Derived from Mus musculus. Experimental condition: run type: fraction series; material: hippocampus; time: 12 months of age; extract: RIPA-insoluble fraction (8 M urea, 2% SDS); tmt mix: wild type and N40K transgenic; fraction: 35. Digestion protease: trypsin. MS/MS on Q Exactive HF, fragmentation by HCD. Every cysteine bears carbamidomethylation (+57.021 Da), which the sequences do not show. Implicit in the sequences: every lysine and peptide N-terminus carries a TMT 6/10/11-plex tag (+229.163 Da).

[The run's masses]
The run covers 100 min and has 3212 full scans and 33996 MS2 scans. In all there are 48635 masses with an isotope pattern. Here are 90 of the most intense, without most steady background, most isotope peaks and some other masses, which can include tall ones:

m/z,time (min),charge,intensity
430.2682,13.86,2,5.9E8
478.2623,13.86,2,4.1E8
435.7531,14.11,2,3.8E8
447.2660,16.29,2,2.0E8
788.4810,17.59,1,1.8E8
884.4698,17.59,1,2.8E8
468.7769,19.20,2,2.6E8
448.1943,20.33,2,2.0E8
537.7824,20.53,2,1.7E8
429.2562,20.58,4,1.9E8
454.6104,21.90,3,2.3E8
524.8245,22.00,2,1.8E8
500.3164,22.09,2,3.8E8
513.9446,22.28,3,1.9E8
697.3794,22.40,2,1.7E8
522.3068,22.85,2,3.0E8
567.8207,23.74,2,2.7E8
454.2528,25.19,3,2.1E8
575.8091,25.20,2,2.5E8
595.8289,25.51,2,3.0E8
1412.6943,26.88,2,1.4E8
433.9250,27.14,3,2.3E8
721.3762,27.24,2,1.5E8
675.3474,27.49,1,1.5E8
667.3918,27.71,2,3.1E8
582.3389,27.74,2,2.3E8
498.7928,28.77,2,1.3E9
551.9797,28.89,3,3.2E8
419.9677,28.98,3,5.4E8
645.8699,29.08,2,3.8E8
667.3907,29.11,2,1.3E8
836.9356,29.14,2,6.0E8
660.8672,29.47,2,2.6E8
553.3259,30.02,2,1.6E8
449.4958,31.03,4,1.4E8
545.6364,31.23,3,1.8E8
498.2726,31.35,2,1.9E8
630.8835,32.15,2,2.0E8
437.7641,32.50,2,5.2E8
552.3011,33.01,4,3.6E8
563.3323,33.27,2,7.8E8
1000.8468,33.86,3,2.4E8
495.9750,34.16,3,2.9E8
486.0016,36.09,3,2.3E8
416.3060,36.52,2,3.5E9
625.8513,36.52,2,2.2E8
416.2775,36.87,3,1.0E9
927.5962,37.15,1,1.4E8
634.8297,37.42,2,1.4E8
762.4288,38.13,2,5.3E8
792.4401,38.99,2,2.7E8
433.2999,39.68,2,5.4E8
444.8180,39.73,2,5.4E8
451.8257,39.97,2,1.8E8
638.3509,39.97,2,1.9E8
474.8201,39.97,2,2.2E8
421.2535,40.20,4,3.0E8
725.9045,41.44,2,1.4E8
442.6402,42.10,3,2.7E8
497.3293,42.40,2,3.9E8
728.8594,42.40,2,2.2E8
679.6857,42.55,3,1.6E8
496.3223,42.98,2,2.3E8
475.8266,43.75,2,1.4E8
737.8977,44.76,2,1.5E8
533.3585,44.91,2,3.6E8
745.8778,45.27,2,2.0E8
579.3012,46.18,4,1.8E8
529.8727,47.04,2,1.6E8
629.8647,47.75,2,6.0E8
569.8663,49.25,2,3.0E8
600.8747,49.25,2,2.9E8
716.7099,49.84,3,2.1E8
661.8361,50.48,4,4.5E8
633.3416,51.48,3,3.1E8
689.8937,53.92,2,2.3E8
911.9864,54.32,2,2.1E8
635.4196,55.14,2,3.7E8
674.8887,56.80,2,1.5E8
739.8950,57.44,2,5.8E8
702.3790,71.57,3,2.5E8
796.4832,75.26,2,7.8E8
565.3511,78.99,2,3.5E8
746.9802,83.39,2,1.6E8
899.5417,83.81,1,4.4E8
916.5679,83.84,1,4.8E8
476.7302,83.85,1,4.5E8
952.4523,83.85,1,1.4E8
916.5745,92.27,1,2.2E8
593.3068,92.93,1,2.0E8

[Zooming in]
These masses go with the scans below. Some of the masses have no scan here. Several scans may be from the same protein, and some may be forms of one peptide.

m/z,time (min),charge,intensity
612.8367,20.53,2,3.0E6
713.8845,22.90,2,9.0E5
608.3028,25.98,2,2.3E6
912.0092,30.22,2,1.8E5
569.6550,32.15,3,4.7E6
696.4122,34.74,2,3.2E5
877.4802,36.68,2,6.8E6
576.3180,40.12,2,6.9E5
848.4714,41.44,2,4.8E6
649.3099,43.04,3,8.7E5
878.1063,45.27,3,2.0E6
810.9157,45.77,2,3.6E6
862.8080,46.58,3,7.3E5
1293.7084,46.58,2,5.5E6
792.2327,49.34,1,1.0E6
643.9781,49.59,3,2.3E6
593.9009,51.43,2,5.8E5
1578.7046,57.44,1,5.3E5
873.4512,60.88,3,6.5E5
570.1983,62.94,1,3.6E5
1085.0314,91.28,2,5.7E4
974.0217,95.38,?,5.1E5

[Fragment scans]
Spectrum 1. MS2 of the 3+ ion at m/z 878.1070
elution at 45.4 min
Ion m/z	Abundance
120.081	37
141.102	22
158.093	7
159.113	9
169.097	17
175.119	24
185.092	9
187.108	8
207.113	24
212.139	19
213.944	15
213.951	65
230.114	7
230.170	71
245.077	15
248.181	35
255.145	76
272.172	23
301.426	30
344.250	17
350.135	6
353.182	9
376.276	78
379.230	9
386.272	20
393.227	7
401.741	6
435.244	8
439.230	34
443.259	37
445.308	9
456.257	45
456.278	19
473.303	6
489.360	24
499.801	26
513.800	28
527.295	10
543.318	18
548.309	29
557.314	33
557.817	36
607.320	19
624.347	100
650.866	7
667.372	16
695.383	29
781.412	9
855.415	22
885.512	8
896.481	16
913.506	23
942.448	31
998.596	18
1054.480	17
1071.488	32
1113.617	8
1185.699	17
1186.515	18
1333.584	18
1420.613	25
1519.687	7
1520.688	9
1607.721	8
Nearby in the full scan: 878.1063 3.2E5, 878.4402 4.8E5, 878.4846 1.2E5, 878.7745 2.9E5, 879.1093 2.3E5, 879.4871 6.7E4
Assignment: RSPNTQLSVSFDESCAPAPSPR (0.99)
Matched peaks: 175.12 [y1], 272.17 [y2], 456.26 [y4], 527.30 [y5], 624.35 [y6], 695.38 [y7], 855.42 [y8], 942.45 [y9], 1071.49 [y10], 1186.52 [y11], 1333.58 [y12], 1420.61 [y13], 1519.69 [y14], 386.27 [b1], 473.30 [b2], 393.23 [b5++], 913.51 [b6], 513.80 [b7++], 1113.62 [b8], 557.31 [b8++], 781.41 [b12++], 158.09 [y1-NH3], 255.15 [y2-NH3], 439.23 [y4-NH3], 607.32 [y6-NH3], 456.28 [b2-NH3], 667.37 [b4-NH3], 896.48 [b6-NH3], 548.31 [b8-H2O++], 445.31 [a2], 885.51 [a6], 141.10 [internal AP-CO], 159.11 [internal SV-CO], 169.10 [internal AP], 185.09 [internal SP], 187.11 [internal SV], 230.11 [internal TQ], 245.08 [internal DE], 350.14 [internal SFD], 353.18 [internal PAPS], 120.08 [F immonium], 230.17 [intact tag], 557.82 [b8++ M+1], 1520.69 [y14 M+1]

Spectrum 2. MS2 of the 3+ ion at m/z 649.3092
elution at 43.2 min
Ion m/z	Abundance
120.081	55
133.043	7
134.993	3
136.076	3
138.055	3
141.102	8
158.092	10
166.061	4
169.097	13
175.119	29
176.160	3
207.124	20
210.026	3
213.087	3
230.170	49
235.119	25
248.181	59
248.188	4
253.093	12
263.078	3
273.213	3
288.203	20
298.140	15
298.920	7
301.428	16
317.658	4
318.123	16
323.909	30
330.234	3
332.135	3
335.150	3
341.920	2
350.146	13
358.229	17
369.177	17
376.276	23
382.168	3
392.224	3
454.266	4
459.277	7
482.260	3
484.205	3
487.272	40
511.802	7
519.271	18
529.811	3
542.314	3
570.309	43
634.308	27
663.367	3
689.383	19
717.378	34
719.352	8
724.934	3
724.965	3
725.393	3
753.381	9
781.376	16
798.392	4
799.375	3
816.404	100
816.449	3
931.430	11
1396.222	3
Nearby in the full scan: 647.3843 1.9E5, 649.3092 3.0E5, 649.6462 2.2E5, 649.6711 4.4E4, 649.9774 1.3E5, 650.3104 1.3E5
Assignment: QEM[Oxidation]FPHDPAEALCR (0.99)
Matched peaks: 175.12 [y1], 335.15 [y2], 519.27 [y4], 719.35 [y6], 816.40 [y7], 931.43 [y8], 358.23 [b1], 487.27 [b2], 634.31 [b3], 781.38 [b4], 158.09 [y1-NH3], 318.12 [y2-NH3], 798.39 [y7-H2O], 799.38 [y7-NH3], 570.31 [b3-CH4SO], 717.38 [b4-CH4SO], 330.23 [a1], 459.28 [a2], 753.38 [a4], 141.10 [internal PA-CO], 169.10 [internal PA], 207.12 [internal PH-CO], 213.09 [internal DP], 235.12 [internal PH], 253.09 [internal HD], 298.14 [internal PAE], 350.15 [internal PHD], 369.18 [internal PAEA], 482.26 [internal PAEAL], 120.08 [F immonium], 133.04 [C(cam) immonium], 230.17 [intact tag]

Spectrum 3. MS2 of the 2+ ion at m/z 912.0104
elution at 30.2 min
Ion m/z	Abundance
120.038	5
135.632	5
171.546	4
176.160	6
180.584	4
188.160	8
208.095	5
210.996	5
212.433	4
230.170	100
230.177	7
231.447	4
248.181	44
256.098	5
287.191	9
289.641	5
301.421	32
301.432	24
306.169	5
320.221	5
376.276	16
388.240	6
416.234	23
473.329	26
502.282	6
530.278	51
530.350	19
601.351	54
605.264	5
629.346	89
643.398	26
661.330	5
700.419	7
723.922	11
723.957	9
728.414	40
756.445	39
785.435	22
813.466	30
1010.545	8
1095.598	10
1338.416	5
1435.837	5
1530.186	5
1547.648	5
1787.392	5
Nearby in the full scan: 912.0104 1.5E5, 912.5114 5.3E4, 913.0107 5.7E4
Assignment: GEGGVVGPQGP[Oxidation]P[Oxidation]GPK (0.90)
Matched peaks: 376.28 [y1], 473.33 [y2], 530.35 [y3], 643.40 [y4], 756.45 [y5], 813.47 [y6], 1095.60 [y9], 287.19 [b1], 416.23 [b2], 530.28 [b4], 629.35 [b5], 728.41 [b6], 785.44 [b7], 1010.55 [b9], 388.24 [a2], 502.28 [a4], 601.35 [a5], 700.42 [a6], 230.17 [intact tag]

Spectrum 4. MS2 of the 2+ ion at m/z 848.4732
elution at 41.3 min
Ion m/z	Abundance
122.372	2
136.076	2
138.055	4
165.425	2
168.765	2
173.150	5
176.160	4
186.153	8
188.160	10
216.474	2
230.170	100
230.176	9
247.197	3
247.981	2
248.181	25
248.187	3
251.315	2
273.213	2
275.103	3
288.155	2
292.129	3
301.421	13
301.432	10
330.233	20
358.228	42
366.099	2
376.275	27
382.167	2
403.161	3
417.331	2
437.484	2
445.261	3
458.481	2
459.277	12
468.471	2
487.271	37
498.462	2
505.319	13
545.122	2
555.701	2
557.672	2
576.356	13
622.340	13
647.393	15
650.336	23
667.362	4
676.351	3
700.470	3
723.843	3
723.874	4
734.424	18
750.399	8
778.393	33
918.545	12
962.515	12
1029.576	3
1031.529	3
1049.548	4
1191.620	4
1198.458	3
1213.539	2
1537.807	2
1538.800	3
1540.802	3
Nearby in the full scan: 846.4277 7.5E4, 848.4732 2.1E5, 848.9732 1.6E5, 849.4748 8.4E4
Assignment: QEYQALSAAEK (0.99)
Matched peaks: 376.28 [y1], 505.32 [y2], 576.36 [y3], 647.39 [y4], 734.42 [y5], 918.55 [y7], 358.23 [b1], 487.27 [b2], 650.34 [b3], 778.39 [b4], 962.52 [b6], 1049.55 [b7], 1191.62 [b9], 1029.58 [y8-NH3], 1031.53 [b7-H2O], 330.23 [a1], 459.28 [a2], 622.34 [a3], 750.40 [a4], 292.13 [internal YQ], 136.08 [Y immonium], 230.17 [intact tag]

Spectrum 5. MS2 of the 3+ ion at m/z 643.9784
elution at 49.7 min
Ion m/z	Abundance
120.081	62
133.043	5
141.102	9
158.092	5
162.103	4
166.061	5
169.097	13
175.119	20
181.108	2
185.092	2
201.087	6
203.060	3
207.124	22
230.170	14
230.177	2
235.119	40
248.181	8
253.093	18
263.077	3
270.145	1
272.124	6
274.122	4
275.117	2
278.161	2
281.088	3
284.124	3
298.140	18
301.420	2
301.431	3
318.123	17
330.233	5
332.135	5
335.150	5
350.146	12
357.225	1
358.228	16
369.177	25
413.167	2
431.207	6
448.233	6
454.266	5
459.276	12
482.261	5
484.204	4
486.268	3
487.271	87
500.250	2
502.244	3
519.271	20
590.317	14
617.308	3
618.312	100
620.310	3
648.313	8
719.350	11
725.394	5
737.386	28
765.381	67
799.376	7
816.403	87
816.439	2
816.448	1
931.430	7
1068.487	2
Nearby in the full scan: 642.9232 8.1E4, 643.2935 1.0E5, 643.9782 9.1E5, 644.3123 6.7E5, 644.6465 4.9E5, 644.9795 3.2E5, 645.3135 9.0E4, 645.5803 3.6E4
Relative to scan 2, this peptide measures about 15.99 Da lighter. The peaks in common include that scan's b1, b2, y1, y2, y4, y6, y7 and y8. Moved by the same mass: scan 2's b3 to 618.31, b4 to 765.38.
Assignment: QEMFPHDPAEALCR (0.99)
Matched peaks: 175.12 [y1], 335.15 [y2], 448.23 [y3], 519.27 [y4], 648.31 [y5], 719.35 [y6], 816.40 [y7], 931.43 [y8], 1068.49 [y9], 358.23 [b1], 487.27 [b2], 618.31 [b3], 765.38 [b4], 500.25 [b6++], 158.09 [y1-NH3], 318.12 [y2-NH3], 431.21 [y3-NH3], 502.24 [y4-NH3], 799.38 [y7-NH3], 330.23 [a1], 459.28 [a2], 590.32 [a3], 737.39 [a4], 141.10 [internal PA-CO], 169.10 [internal PA], 201.09 [internal AE], 207.12 [internal PH-CO], 235.12 [internal PH], 253.09 [internal HD], 272.12 [internal AEA], 274.12 [internal LC], 284.12 [internal DPA], 298.14 [internal PAE], 350.15 [internal PHD], 369.18 [internal PAEA], 413.17 [internal DPAE], 482.26 [internal PAEAL], 120.08 [F immonium], 133.04 [C(cam) immonium], 230.17 [intact tag]

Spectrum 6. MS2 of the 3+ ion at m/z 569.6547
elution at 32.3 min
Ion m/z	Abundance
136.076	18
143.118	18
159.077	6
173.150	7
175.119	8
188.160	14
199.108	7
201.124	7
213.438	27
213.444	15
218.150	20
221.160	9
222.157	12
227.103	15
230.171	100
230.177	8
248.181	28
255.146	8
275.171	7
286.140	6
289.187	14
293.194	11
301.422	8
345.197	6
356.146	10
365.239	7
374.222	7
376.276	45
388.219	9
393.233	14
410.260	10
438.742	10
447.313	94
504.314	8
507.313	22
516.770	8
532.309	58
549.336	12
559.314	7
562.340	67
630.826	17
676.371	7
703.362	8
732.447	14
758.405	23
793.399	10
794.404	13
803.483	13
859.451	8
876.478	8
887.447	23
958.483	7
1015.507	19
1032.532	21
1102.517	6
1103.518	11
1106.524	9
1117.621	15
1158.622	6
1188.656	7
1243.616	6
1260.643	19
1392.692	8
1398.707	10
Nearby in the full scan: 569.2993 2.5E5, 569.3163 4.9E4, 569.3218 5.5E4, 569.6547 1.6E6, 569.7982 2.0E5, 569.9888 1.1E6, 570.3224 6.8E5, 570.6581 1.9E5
Assignment: YRPEEAGIDAK (0.99)
Matched peaks: 376.28 [y1], 447.31 [y2], 562.34 [y3], 732.45 [y5], 803.48 [y6], 1158.62 [y9], 393.23 [b1], 549.34 [b2], 275.17 [b2++], 388.22 [b4++], 1032.53 [b7], 516.77 [b7++], 1260.64 [b9], 630.83 [b9++], 532.31 [b2-NH3], 758.41 [b4-NH3], 887.45 [b5-NH3], 958.48 [b6-NH3], 1015.51 [b7-NH3], 1243.62 [b9-NH3], 365.24 [a1], 199.11 [internal PE-CO], 227.10 [internal PE], 286.14 [internal GID], 356.15 [internal PEE], 136.08 [Y immonium], 230.17 [intact tag]

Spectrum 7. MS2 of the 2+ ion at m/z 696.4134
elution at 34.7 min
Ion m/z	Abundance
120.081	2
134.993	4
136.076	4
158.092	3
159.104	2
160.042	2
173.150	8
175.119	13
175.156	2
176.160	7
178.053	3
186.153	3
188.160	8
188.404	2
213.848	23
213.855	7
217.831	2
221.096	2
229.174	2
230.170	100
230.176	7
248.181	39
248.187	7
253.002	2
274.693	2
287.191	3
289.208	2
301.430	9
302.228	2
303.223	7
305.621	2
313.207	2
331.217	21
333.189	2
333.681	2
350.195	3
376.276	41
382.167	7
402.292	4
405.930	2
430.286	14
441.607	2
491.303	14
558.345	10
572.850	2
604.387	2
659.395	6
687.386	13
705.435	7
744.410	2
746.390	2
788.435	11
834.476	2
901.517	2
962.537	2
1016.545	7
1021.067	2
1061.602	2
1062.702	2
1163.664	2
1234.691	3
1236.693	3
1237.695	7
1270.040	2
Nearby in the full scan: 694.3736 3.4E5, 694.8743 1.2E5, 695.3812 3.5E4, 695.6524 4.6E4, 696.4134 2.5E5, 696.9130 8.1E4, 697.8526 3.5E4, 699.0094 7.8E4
Assignment: TVQETIDK (0.99)
Matched peaks: 376.28 [y1], 491.30 [y2], 604.39 [y3], 705.44 [y4], 834.48 [y5], 962.54 [y6], 1061.60 [y7], 331.22 [b1], 430.29 [b2], 558.35 [b3], 687.39 [b4], 788.44 [b5], 901.52 [b6], 1016.55 [b7], 303.22 [a1], 402.29 [a2], 659.40 [a4], 230.17 [intact tag]

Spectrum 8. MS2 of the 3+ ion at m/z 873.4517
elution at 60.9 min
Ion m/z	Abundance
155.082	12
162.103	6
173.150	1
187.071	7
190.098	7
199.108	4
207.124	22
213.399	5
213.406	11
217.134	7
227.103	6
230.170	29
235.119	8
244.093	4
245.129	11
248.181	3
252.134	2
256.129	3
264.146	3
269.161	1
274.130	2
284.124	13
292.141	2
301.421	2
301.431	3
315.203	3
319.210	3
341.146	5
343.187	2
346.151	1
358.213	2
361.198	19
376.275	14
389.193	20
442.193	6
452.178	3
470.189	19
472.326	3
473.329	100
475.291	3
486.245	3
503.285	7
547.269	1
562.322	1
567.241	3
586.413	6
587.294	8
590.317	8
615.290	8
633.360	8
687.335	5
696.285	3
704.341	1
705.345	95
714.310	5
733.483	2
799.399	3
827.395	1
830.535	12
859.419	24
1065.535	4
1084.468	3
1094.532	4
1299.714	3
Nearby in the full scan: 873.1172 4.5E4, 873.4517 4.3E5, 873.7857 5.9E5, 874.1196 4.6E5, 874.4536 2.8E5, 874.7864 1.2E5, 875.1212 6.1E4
Assignment: CLSDPGPHPEPGEGEPFIPK (0.99)
Matched peaks: 376.28 [y1], 473.33 [y2], 586.41 [y3], 733.48 [y4], 830.54 [y5], 1299.71 [y10], 503.29 [b2], 590.32 [b3], 705.35 [b4], 859.42 [b6], 547.27 [b8++], 687.34 [b4-H2O], 475.29 [a2], 562.32 [a3], 155.08 [internal PG], 187.07 [internal GE], 199.11 [internal PE-CO], 207.12 [internal PH-CO], 217.13 [internal PF-CO], 227.10 [internal PE], 235.12 [internal PH], 244.09 [internal GEG], 245.13 [internal PF], 252.13 [internal PGP], 284.12 [internal EPG], 292.14 [internal GPH], 341.15 [internal PGEG], 358.21 [internal PFI], 389.19 [internal PGPH], 470.19 [internal PGEGE], 486.25 [internal PGPHP], 567.24 [internal PEPGEG], 615.29 [internal PGPHPE], 230.17 [intact tag]

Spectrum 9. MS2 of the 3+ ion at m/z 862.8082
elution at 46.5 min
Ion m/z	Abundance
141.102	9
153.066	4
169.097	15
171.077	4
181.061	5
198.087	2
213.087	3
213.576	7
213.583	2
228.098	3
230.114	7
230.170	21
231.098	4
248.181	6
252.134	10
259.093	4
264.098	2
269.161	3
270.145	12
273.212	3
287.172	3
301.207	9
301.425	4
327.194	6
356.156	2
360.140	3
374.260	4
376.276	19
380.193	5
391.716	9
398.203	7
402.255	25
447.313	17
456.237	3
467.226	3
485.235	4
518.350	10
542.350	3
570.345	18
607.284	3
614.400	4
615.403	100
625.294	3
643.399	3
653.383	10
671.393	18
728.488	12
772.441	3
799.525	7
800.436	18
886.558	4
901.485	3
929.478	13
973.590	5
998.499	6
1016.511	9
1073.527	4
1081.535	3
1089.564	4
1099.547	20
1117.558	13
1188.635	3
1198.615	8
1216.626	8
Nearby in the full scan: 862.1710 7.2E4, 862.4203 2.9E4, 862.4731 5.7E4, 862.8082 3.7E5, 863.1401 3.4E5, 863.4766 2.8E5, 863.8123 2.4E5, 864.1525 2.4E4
Assignment: ATPATEESTVPATQSSALPAAK (0.99)
Matched peaks: 376.28 [y1], 447.31 [y2], 518.35 [y3], 615.40 [y4], 728.49 [y5], 799.53 [y6], 886.56 [y7], 973.59 [y8], 301.21 [b1], 402.26 [b2], 570.35 [b4], 671.39 [b5], 800.44 [b6], 929.48 [b7], 1016.51 [b8], 1117.56 [b9], 1216.63 [b10], 653.38 [b5-H2O], 998.50 [b8-H2O], 1099.55 [b9-H2O], 1198.62 [b10-H2O], 273.21 [a1], 374.26 [a2], 542.35 [a4], 643.40 [a5], 772.44 [a6], 901.49 [a7], 1089.56 [a9], 1188.64 [a10], 141.10 [internal PA-CO], 169.10 [internal PA], 213.09 [internal TE-H2O], 230.11 [internal TQ], 231.10 [internal TE], 252.13 [internal TPA-H2O], 259.09 [internal EE], 270.15 [internal TPA], 360.14 [internal TEE], 398.20 [internal PATQ], 485.24 [internal PATQS], 230.17 [intact tag]

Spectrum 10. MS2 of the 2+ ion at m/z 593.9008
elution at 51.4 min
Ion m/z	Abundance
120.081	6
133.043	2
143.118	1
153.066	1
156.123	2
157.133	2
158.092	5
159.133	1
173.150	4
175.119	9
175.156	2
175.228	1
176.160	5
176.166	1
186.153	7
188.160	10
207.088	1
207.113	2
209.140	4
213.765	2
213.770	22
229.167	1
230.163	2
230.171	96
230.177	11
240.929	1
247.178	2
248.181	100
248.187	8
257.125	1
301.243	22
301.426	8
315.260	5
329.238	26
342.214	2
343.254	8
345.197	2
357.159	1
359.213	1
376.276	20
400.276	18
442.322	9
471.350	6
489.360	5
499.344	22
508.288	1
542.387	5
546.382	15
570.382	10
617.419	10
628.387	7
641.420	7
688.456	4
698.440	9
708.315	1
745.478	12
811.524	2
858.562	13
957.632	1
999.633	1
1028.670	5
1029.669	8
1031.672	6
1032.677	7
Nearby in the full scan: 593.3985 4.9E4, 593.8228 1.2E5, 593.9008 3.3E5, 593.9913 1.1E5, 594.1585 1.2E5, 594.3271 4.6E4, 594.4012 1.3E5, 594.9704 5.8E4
Assignment: LGVAQIK (0.98)
Matched peaks: 376.28 [y1], 489.36 [y2], 617.42 [y3], 688.46 [y4], 343.25 [b1], 400.28 [b2], 499.34 [b3], 570.38 [b4], 698.44 [b5], 811.52 [b6], 315.26 [a1], 471.35 [a3], 542.39 [a4], 230.17 [intact tag]

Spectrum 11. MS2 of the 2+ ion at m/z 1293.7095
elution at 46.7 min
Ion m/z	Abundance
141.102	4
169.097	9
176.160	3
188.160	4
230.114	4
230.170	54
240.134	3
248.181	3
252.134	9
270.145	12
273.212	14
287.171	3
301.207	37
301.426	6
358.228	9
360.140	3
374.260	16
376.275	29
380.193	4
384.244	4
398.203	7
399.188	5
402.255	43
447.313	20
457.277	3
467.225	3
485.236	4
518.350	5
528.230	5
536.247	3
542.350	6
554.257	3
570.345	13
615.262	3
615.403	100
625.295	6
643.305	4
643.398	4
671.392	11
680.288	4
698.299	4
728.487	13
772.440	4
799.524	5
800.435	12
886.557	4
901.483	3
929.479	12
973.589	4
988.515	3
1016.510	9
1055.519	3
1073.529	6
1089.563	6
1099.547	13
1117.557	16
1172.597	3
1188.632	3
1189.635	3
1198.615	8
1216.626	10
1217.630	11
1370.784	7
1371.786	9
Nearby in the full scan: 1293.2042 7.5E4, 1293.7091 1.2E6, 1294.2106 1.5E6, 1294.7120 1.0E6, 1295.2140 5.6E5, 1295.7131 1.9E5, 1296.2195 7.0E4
The same neutral mass as scan 9, in a different charge state and at about the same time. Shared peaks include that scan's y1, y2, y3, y4, y5, y6, y7 and y8.
Assignment: ATPATEESTVPATQSSALPAAK (0.99)
Matched peaks: 376.28 [y1], 447.31 [y2], 518.35 [y3], 615.40 [y4], 728.49 [y5], 799.52 [y6], 886.56 [y7], 973.59 [y8], 1370.78 [y12], 301.21 [b1], 402.26 [b2], 570.35 [b4], 671.39 [b5], 800.44 [b6], 929.48 [b7], 1016.51 [b8], 1117.56 [b9], 1216.63 [b10], 384.24 [b2-H2O], 1099.55 [b9-H2O], 1198.62 [b10-H2O], 273.21 [a1], 374.26 [a2], 542.35 [a4], 643.40 [a5], 772.44 [a6], 901.48 [a7], 988.52 [a8], 1089.56 [a9], 1188.63 [a10], 141.10 [internal PA-CO], 169.10 [internal PA], 230.11 [internal TQ], 240.13 [internal PAA], 252.13 [internal TPA-H2O], 270.15 [internal TPA], 360.14 [internal TEE], 398.20 [internal PATQ], 399.19 [internal PATE], 485.24 [internal PATQS], 528.23 [internal PATEE], 615.26 [internal PATEES], 230.17 [intact tag], 1189.64 [a10 M+1], 1217.63 [b10 M+1], 1371.79 [y12 M+1]

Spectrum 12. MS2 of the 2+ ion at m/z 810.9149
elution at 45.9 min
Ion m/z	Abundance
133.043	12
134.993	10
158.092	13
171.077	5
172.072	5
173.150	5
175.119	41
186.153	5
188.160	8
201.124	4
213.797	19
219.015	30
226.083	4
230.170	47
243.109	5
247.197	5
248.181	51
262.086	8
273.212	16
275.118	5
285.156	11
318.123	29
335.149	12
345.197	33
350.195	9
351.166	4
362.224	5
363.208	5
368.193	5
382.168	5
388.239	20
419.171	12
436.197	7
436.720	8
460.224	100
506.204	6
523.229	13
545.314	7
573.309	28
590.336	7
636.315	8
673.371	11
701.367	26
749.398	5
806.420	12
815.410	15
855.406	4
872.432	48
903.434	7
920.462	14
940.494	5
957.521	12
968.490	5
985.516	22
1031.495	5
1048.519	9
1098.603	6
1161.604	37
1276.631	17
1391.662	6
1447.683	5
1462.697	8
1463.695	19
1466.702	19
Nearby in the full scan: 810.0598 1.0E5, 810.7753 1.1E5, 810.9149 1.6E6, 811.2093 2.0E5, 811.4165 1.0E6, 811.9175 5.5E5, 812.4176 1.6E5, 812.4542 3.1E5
Assignment: DDLQNGLLSTCR (0.99)
Matched peaks: 175.12 [y1], 335.15 [y2], 436.20 [y3], 523.23 [y4], 636.32 [y5], 749.40 [y6], 806.42 [y7], 920.46 [y8], 1048.52 [y9], 1161.60 [y10], 1276.63 [y11], 345.20 [b1], 460.22 [b2], 573.31 [b3], 701.37 [b4], 815.41 [b5], 872.43 [b6], 985.52 [b7], 1098.60 [b8], 158.09 [y1-NH3], 318.12 [y2-NH3], 419.17 [y3-NH3], 506.20 [y4-NH3], 903.43 [y8-NH3], 1031.50 [y9-NH3], 855.41 [b6-NH3], 968.49 [b7-NH3], 545.31 [a3], 673.37 [a4], 957.52 [a7], 172.07 [internal NG], 201.12 [internal LS], 243.11 [internal QN], 262.09 [internal TC], 285.16 [internal NGL], 133.04 [C(cam) immonium], 230.17 [intact tag]

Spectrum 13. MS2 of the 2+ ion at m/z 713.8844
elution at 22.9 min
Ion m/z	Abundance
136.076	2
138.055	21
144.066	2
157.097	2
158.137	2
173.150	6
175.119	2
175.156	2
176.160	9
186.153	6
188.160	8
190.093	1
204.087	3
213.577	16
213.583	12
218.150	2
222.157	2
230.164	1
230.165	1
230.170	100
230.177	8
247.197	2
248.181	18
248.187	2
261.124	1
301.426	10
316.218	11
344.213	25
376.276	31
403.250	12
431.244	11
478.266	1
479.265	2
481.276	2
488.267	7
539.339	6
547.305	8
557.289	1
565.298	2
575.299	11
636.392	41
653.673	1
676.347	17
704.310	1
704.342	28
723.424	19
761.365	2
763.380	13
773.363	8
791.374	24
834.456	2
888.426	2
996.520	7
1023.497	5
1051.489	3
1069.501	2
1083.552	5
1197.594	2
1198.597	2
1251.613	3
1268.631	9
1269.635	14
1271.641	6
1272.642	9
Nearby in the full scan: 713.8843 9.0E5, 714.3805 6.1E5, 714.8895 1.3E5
Assignment: NSGSESPYK (0.99)
Matched peaks: 376.28 [y1], 539.34 [y2], 636.39 [y3], 723.42 [y4], 996.52 [y7], 1083.55 [y8], 344.21 [b1], 431.24 [b2], 488.27 [b3], 575.30 [b4], 704.34 [b5], 791.37 [b6], 888.43 [b7], 1051.49 [b8], 834.46 [y5-H2O], 557.29 [b4-H2O], 773.36 [b6-H2O], 316.22 [a1], 403.25 [a2], 547.31 [a4], 676.35 [a5], 763.38 [a6], 1023.50 [a8], 261.12 [internal PY], 136.08 [Y immonium], 230.17 [intact tag]

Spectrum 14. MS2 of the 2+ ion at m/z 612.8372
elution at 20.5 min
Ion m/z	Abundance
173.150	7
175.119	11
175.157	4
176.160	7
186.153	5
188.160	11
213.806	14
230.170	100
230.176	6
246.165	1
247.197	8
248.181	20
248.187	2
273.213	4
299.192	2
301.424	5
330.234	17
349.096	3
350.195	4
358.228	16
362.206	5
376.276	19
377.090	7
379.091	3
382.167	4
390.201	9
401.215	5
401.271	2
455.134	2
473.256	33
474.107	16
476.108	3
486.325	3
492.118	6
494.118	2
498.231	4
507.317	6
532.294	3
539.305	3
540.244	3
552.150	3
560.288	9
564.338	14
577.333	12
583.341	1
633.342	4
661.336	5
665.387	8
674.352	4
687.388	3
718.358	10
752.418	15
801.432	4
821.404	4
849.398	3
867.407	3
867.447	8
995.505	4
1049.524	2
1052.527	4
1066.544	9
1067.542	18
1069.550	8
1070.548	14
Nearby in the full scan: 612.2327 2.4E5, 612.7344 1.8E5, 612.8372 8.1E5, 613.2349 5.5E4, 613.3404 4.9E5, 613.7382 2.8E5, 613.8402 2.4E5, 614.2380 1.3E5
Assignment: QDSTGMK (0.99)
Matched peaks: 376.28 [y1], 507.32 [y2], 564.34 [y3], 665.39 [y4], 752.42 [y5], 867.45 [y6], 358.23 [b1], 473.26 [b2], 560.29 [b3], 661.34 [b4], 718.36 [b5], 849.40 [b6], 330.23 [a1], 532.29 [a3], 633.34 [a4], 821.40 [a6], 230.17 [intact tag]

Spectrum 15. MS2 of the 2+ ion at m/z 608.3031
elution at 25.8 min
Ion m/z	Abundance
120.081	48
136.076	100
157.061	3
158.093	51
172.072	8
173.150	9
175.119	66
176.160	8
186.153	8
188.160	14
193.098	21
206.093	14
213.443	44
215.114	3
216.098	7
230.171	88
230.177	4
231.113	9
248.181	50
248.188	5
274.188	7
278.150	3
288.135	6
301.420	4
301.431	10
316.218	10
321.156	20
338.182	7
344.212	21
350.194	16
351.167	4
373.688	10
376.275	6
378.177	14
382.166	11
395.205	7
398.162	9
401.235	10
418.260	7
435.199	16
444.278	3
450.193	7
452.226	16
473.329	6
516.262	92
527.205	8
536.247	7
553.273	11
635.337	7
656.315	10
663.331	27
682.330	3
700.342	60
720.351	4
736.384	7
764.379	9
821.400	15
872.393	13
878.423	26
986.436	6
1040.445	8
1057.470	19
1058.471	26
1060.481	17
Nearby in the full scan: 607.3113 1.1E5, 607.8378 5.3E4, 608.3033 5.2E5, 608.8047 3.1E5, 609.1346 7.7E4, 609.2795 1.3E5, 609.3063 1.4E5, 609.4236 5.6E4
Assignment: NGDFTGGYR (0.99)
Matched peaks: 175.12 [y1], 338.18 [y2], 395.21 [y3], 452.23 [y4], 553.27 [y5], 700.34 [y6], 872.39 [y8], 344.21 [b1], 401.24 [b2], 516.26 [b3], 663.33 [b4], 764.38 [b5], 821.40 [b6], 878.42 [b7], 158.09 [y1-NH3], 321.16 [y2-NH3], 378.18 [y3-NH3], 435.20 [y4-NH3], 536.25 [y5-NH3], 682.33 [y6-H2O], 316.22 [a1], 635.34 [a4], 736.38 [a5], 216.10 [internal TGG], 120.08 [F immonium], 136.08 [Y immonium], 230.17 [intact tag]

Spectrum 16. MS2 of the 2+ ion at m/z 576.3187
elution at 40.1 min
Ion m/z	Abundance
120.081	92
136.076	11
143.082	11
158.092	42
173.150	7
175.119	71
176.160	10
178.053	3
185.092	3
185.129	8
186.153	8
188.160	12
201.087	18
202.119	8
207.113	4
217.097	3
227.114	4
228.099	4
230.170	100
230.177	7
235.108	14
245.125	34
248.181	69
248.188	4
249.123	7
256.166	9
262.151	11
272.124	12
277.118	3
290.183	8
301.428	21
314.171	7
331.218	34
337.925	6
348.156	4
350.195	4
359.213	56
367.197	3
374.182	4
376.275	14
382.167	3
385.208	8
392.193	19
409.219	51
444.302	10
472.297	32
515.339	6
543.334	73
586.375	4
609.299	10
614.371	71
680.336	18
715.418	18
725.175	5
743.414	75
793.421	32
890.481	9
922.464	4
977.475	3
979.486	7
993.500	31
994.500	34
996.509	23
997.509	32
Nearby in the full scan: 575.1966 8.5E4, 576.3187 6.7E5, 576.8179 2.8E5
Assignment: ELAAEFSR (0.99)
Matched peaks: 175.12 [y1], 262.15 [y2], 409.22 [y3], 609.30 [y5], 680.34 [y6], 793.42 [y7], 359.21 [b1], 472.30 [b2], 543.33 [b3], 614.37 [b4], 743.41 [b5], 890.48 [b6], 158.09 [y1-NH3], 245.13 [y2-NH3], 392.19 [y3-NH3], 331.22 [a1], 444.30 [a2], 515.34 [a3], 586.38 [a4], 715.42 [a5], 143.08 [internal AA], 185.13 [internal LA], 201.09 [internal AE], 207.11 [internal FS-CO], 217.10 [internal FS-H2O], 235.11 [internal FS], 249.12 [internal EF-CO], 256.17 [internal LAA], 272.12 [internal AAE], 277.12 [internal EF], 348.16 [internal AEF], 385.21 [internal LAAE], 120.08 [F immonium], 230.17 [intact tag]

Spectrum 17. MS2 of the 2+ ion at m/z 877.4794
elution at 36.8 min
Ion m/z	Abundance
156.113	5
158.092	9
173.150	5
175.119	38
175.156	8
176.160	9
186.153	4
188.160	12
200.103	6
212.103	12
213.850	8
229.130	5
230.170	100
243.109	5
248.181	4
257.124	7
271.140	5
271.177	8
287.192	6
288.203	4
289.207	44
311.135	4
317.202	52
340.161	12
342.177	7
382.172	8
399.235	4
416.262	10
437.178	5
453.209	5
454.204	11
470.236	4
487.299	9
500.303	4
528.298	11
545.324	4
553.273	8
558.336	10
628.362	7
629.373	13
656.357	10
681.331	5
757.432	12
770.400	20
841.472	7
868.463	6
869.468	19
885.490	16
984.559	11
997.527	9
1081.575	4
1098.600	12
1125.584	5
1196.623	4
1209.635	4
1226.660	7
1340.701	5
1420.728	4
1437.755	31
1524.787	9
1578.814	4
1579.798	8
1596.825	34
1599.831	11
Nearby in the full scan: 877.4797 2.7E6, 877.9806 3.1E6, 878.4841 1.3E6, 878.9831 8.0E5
Assignment: SPNQNVQQAAAGALR (0.99)
Matched peaks: 175.12 [y1], 288.20 [y2], 416.26 [y4], 487.30 [y5], 558.34 [y6], 629.37 [y7], 757.43 [y8], 885.49 [y9], 984.56 [y10], 1098.60 [y11], 1226.66 [y12], 1340.70 [y13], 1437.76 [y14], 317.20 [b1], 528.30 [b3], 656.36 [b4], 770.40 [b5], 869.47 [b6], 997.53 [b7], 1125.58 [b8], 1196.62 [b9], 158.09 [y1-NH3], 271.18 [y2-NH3], 399.24 [y4-NH3], 1081.58 [y11-NH3], 1209.64 [y12-NH3], 1420.73 [y14-NH3], 289.21 [a1], 500.30 [a3], 628.36 [a4], 841.47 [a6], 200.10 [internal QA], 212.10 [internal PN], 229.13 [internal QQ-CO], 243.11 [internal NQ], 257.12 [internal QQ], 271.14 [internal QAA], 340.16 [internal PNQ], 342.18 [internal QNV], 454.20 [internal PNQN], 470.24 [internal QNVQ], 553.27 [internal PNQNV], 681.33 [internal PNQNVQ], 230.17 [intact tag]

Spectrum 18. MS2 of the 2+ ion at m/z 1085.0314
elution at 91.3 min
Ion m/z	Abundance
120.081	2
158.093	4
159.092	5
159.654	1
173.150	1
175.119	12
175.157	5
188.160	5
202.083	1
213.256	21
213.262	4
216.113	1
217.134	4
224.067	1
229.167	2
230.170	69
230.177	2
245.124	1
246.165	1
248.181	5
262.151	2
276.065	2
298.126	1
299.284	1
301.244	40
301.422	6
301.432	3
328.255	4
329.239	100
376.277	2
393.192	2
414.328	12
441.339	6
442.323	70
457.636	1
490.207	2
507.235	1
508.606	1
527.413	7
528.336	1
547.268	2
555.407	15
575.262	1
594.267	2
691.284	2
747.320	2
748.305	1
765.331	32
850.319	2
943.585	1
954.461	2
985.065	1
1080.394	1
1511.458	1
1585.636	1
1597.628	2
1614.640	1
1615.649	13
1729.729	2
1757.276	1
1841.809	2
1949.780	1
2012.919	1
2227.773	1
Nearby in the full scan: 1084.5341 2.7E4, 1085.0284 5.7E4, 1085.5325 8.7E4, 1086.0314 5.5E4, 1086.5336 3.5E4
Assignment: VIIPFSGWCDGNSNMSR (0.99)
Matched peaks: 175.12 [y1], 262.15 [y2], 393.19 [y3], 507.24 [y4], 594.27 [y5], 765.33 [y7], 1614.64 [y14], 329.24 [b1], 442.32 [b2], 555.41 [b3], 943.59 [b7], 158.09 [y1-NH3], 245.12 [y2-NH3], 490.21 [y4-NH3], 691.28 [y6-NH3], 747.32 [y7-H2O], 748.31 [y7-NH3], 1597.63 [y14-NH3], 301.24 [a1], 414.33 [a2], 527.41 [a3], 202.08 [internal NS], 276.07 [internal CD], 575.26 [internal PFSGW], 120.08 [F immonium], 159.09 [W immonium], 230.17 [intact tag]

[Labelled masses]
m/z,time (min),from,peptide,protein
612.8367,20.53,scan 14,QDSTGMK,Plekha5
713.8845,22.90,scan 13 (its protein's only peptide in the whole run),NSGSESPYK,Scaper (rests on one peptide)
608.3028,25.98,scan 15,NGDFTGGYR,Nyap1
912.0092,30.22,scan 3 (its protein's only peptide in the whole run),GEGGVVGPQGP[Oxidation]P[Oxidation]GPK,Col8a1 (rests on one peptide)
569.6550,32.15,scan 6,YRPEEAGIDAK,Plekha5
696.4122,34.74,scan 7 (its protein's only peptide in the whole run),TVQETIDK,Golga4 (rests on one peptide)
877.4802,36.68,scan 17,SPNQNVQQAAAGALR,Pkp1
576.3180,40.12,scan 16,ELAAEFSR,Erbb4
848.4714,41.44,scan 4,QEYQALSAAEK,Mrps27
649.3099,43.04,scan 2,QEM[Oxidation]FPHDPAEALCR,Ppm1e
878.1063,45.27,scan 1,RSPNTQLSVSFDESCAPAPSPR,Nyap1
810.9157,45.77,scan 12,DDLQNGLLSTCR,Plekha5
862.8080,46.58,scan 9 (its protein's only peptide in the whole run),ATPATEESTVPATQSSALPAAK,Camkv (rests on one peptide)
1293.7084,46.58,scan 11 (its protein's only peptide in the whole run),ATPATEESTVPATQSSALPAAK,Camkv (rests on one peptide)
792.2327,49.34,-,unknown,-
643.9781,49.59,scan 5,QEMFPHDPAEALCR,Ppm1e
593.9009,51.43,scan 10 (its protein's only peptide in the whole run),LGVAQIK,Hmgxb3 (rests on one peptide)
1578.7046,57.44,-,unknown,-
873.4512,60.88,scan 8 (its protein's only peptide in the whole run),CLSDPGPHPEPGEGEPFIPK,Slc9a1 (rests on one peptide)
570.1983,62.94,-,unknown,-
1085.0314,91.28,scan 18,VIIPFSGWCDGNSNMSR,Pkp1
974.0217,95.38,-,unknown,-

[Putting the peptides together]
- Scans 1 and 15: 2 peptides of Neuronal tyrosine-phosphorylated phosphoinositide-3-kinase adapter 1 (Nyap1, Q6PFX7). These scans cover residues 161-182 and 712-720 of its 833 residues.
- Scans 6, 12 and 14: 3 peptides of Pleckstrin homology domain containing, family A member 5 (Plekha5, E9Q6H8). These scans cover residues 180-186, 731-741 and 798-809 of its 1269 residues.
- Scans 17 and 18: 2 peptides of Plakophilin-1 (Pkp1, P97350). These scans cover residues 299-313 and 380-396 of its 728 residues.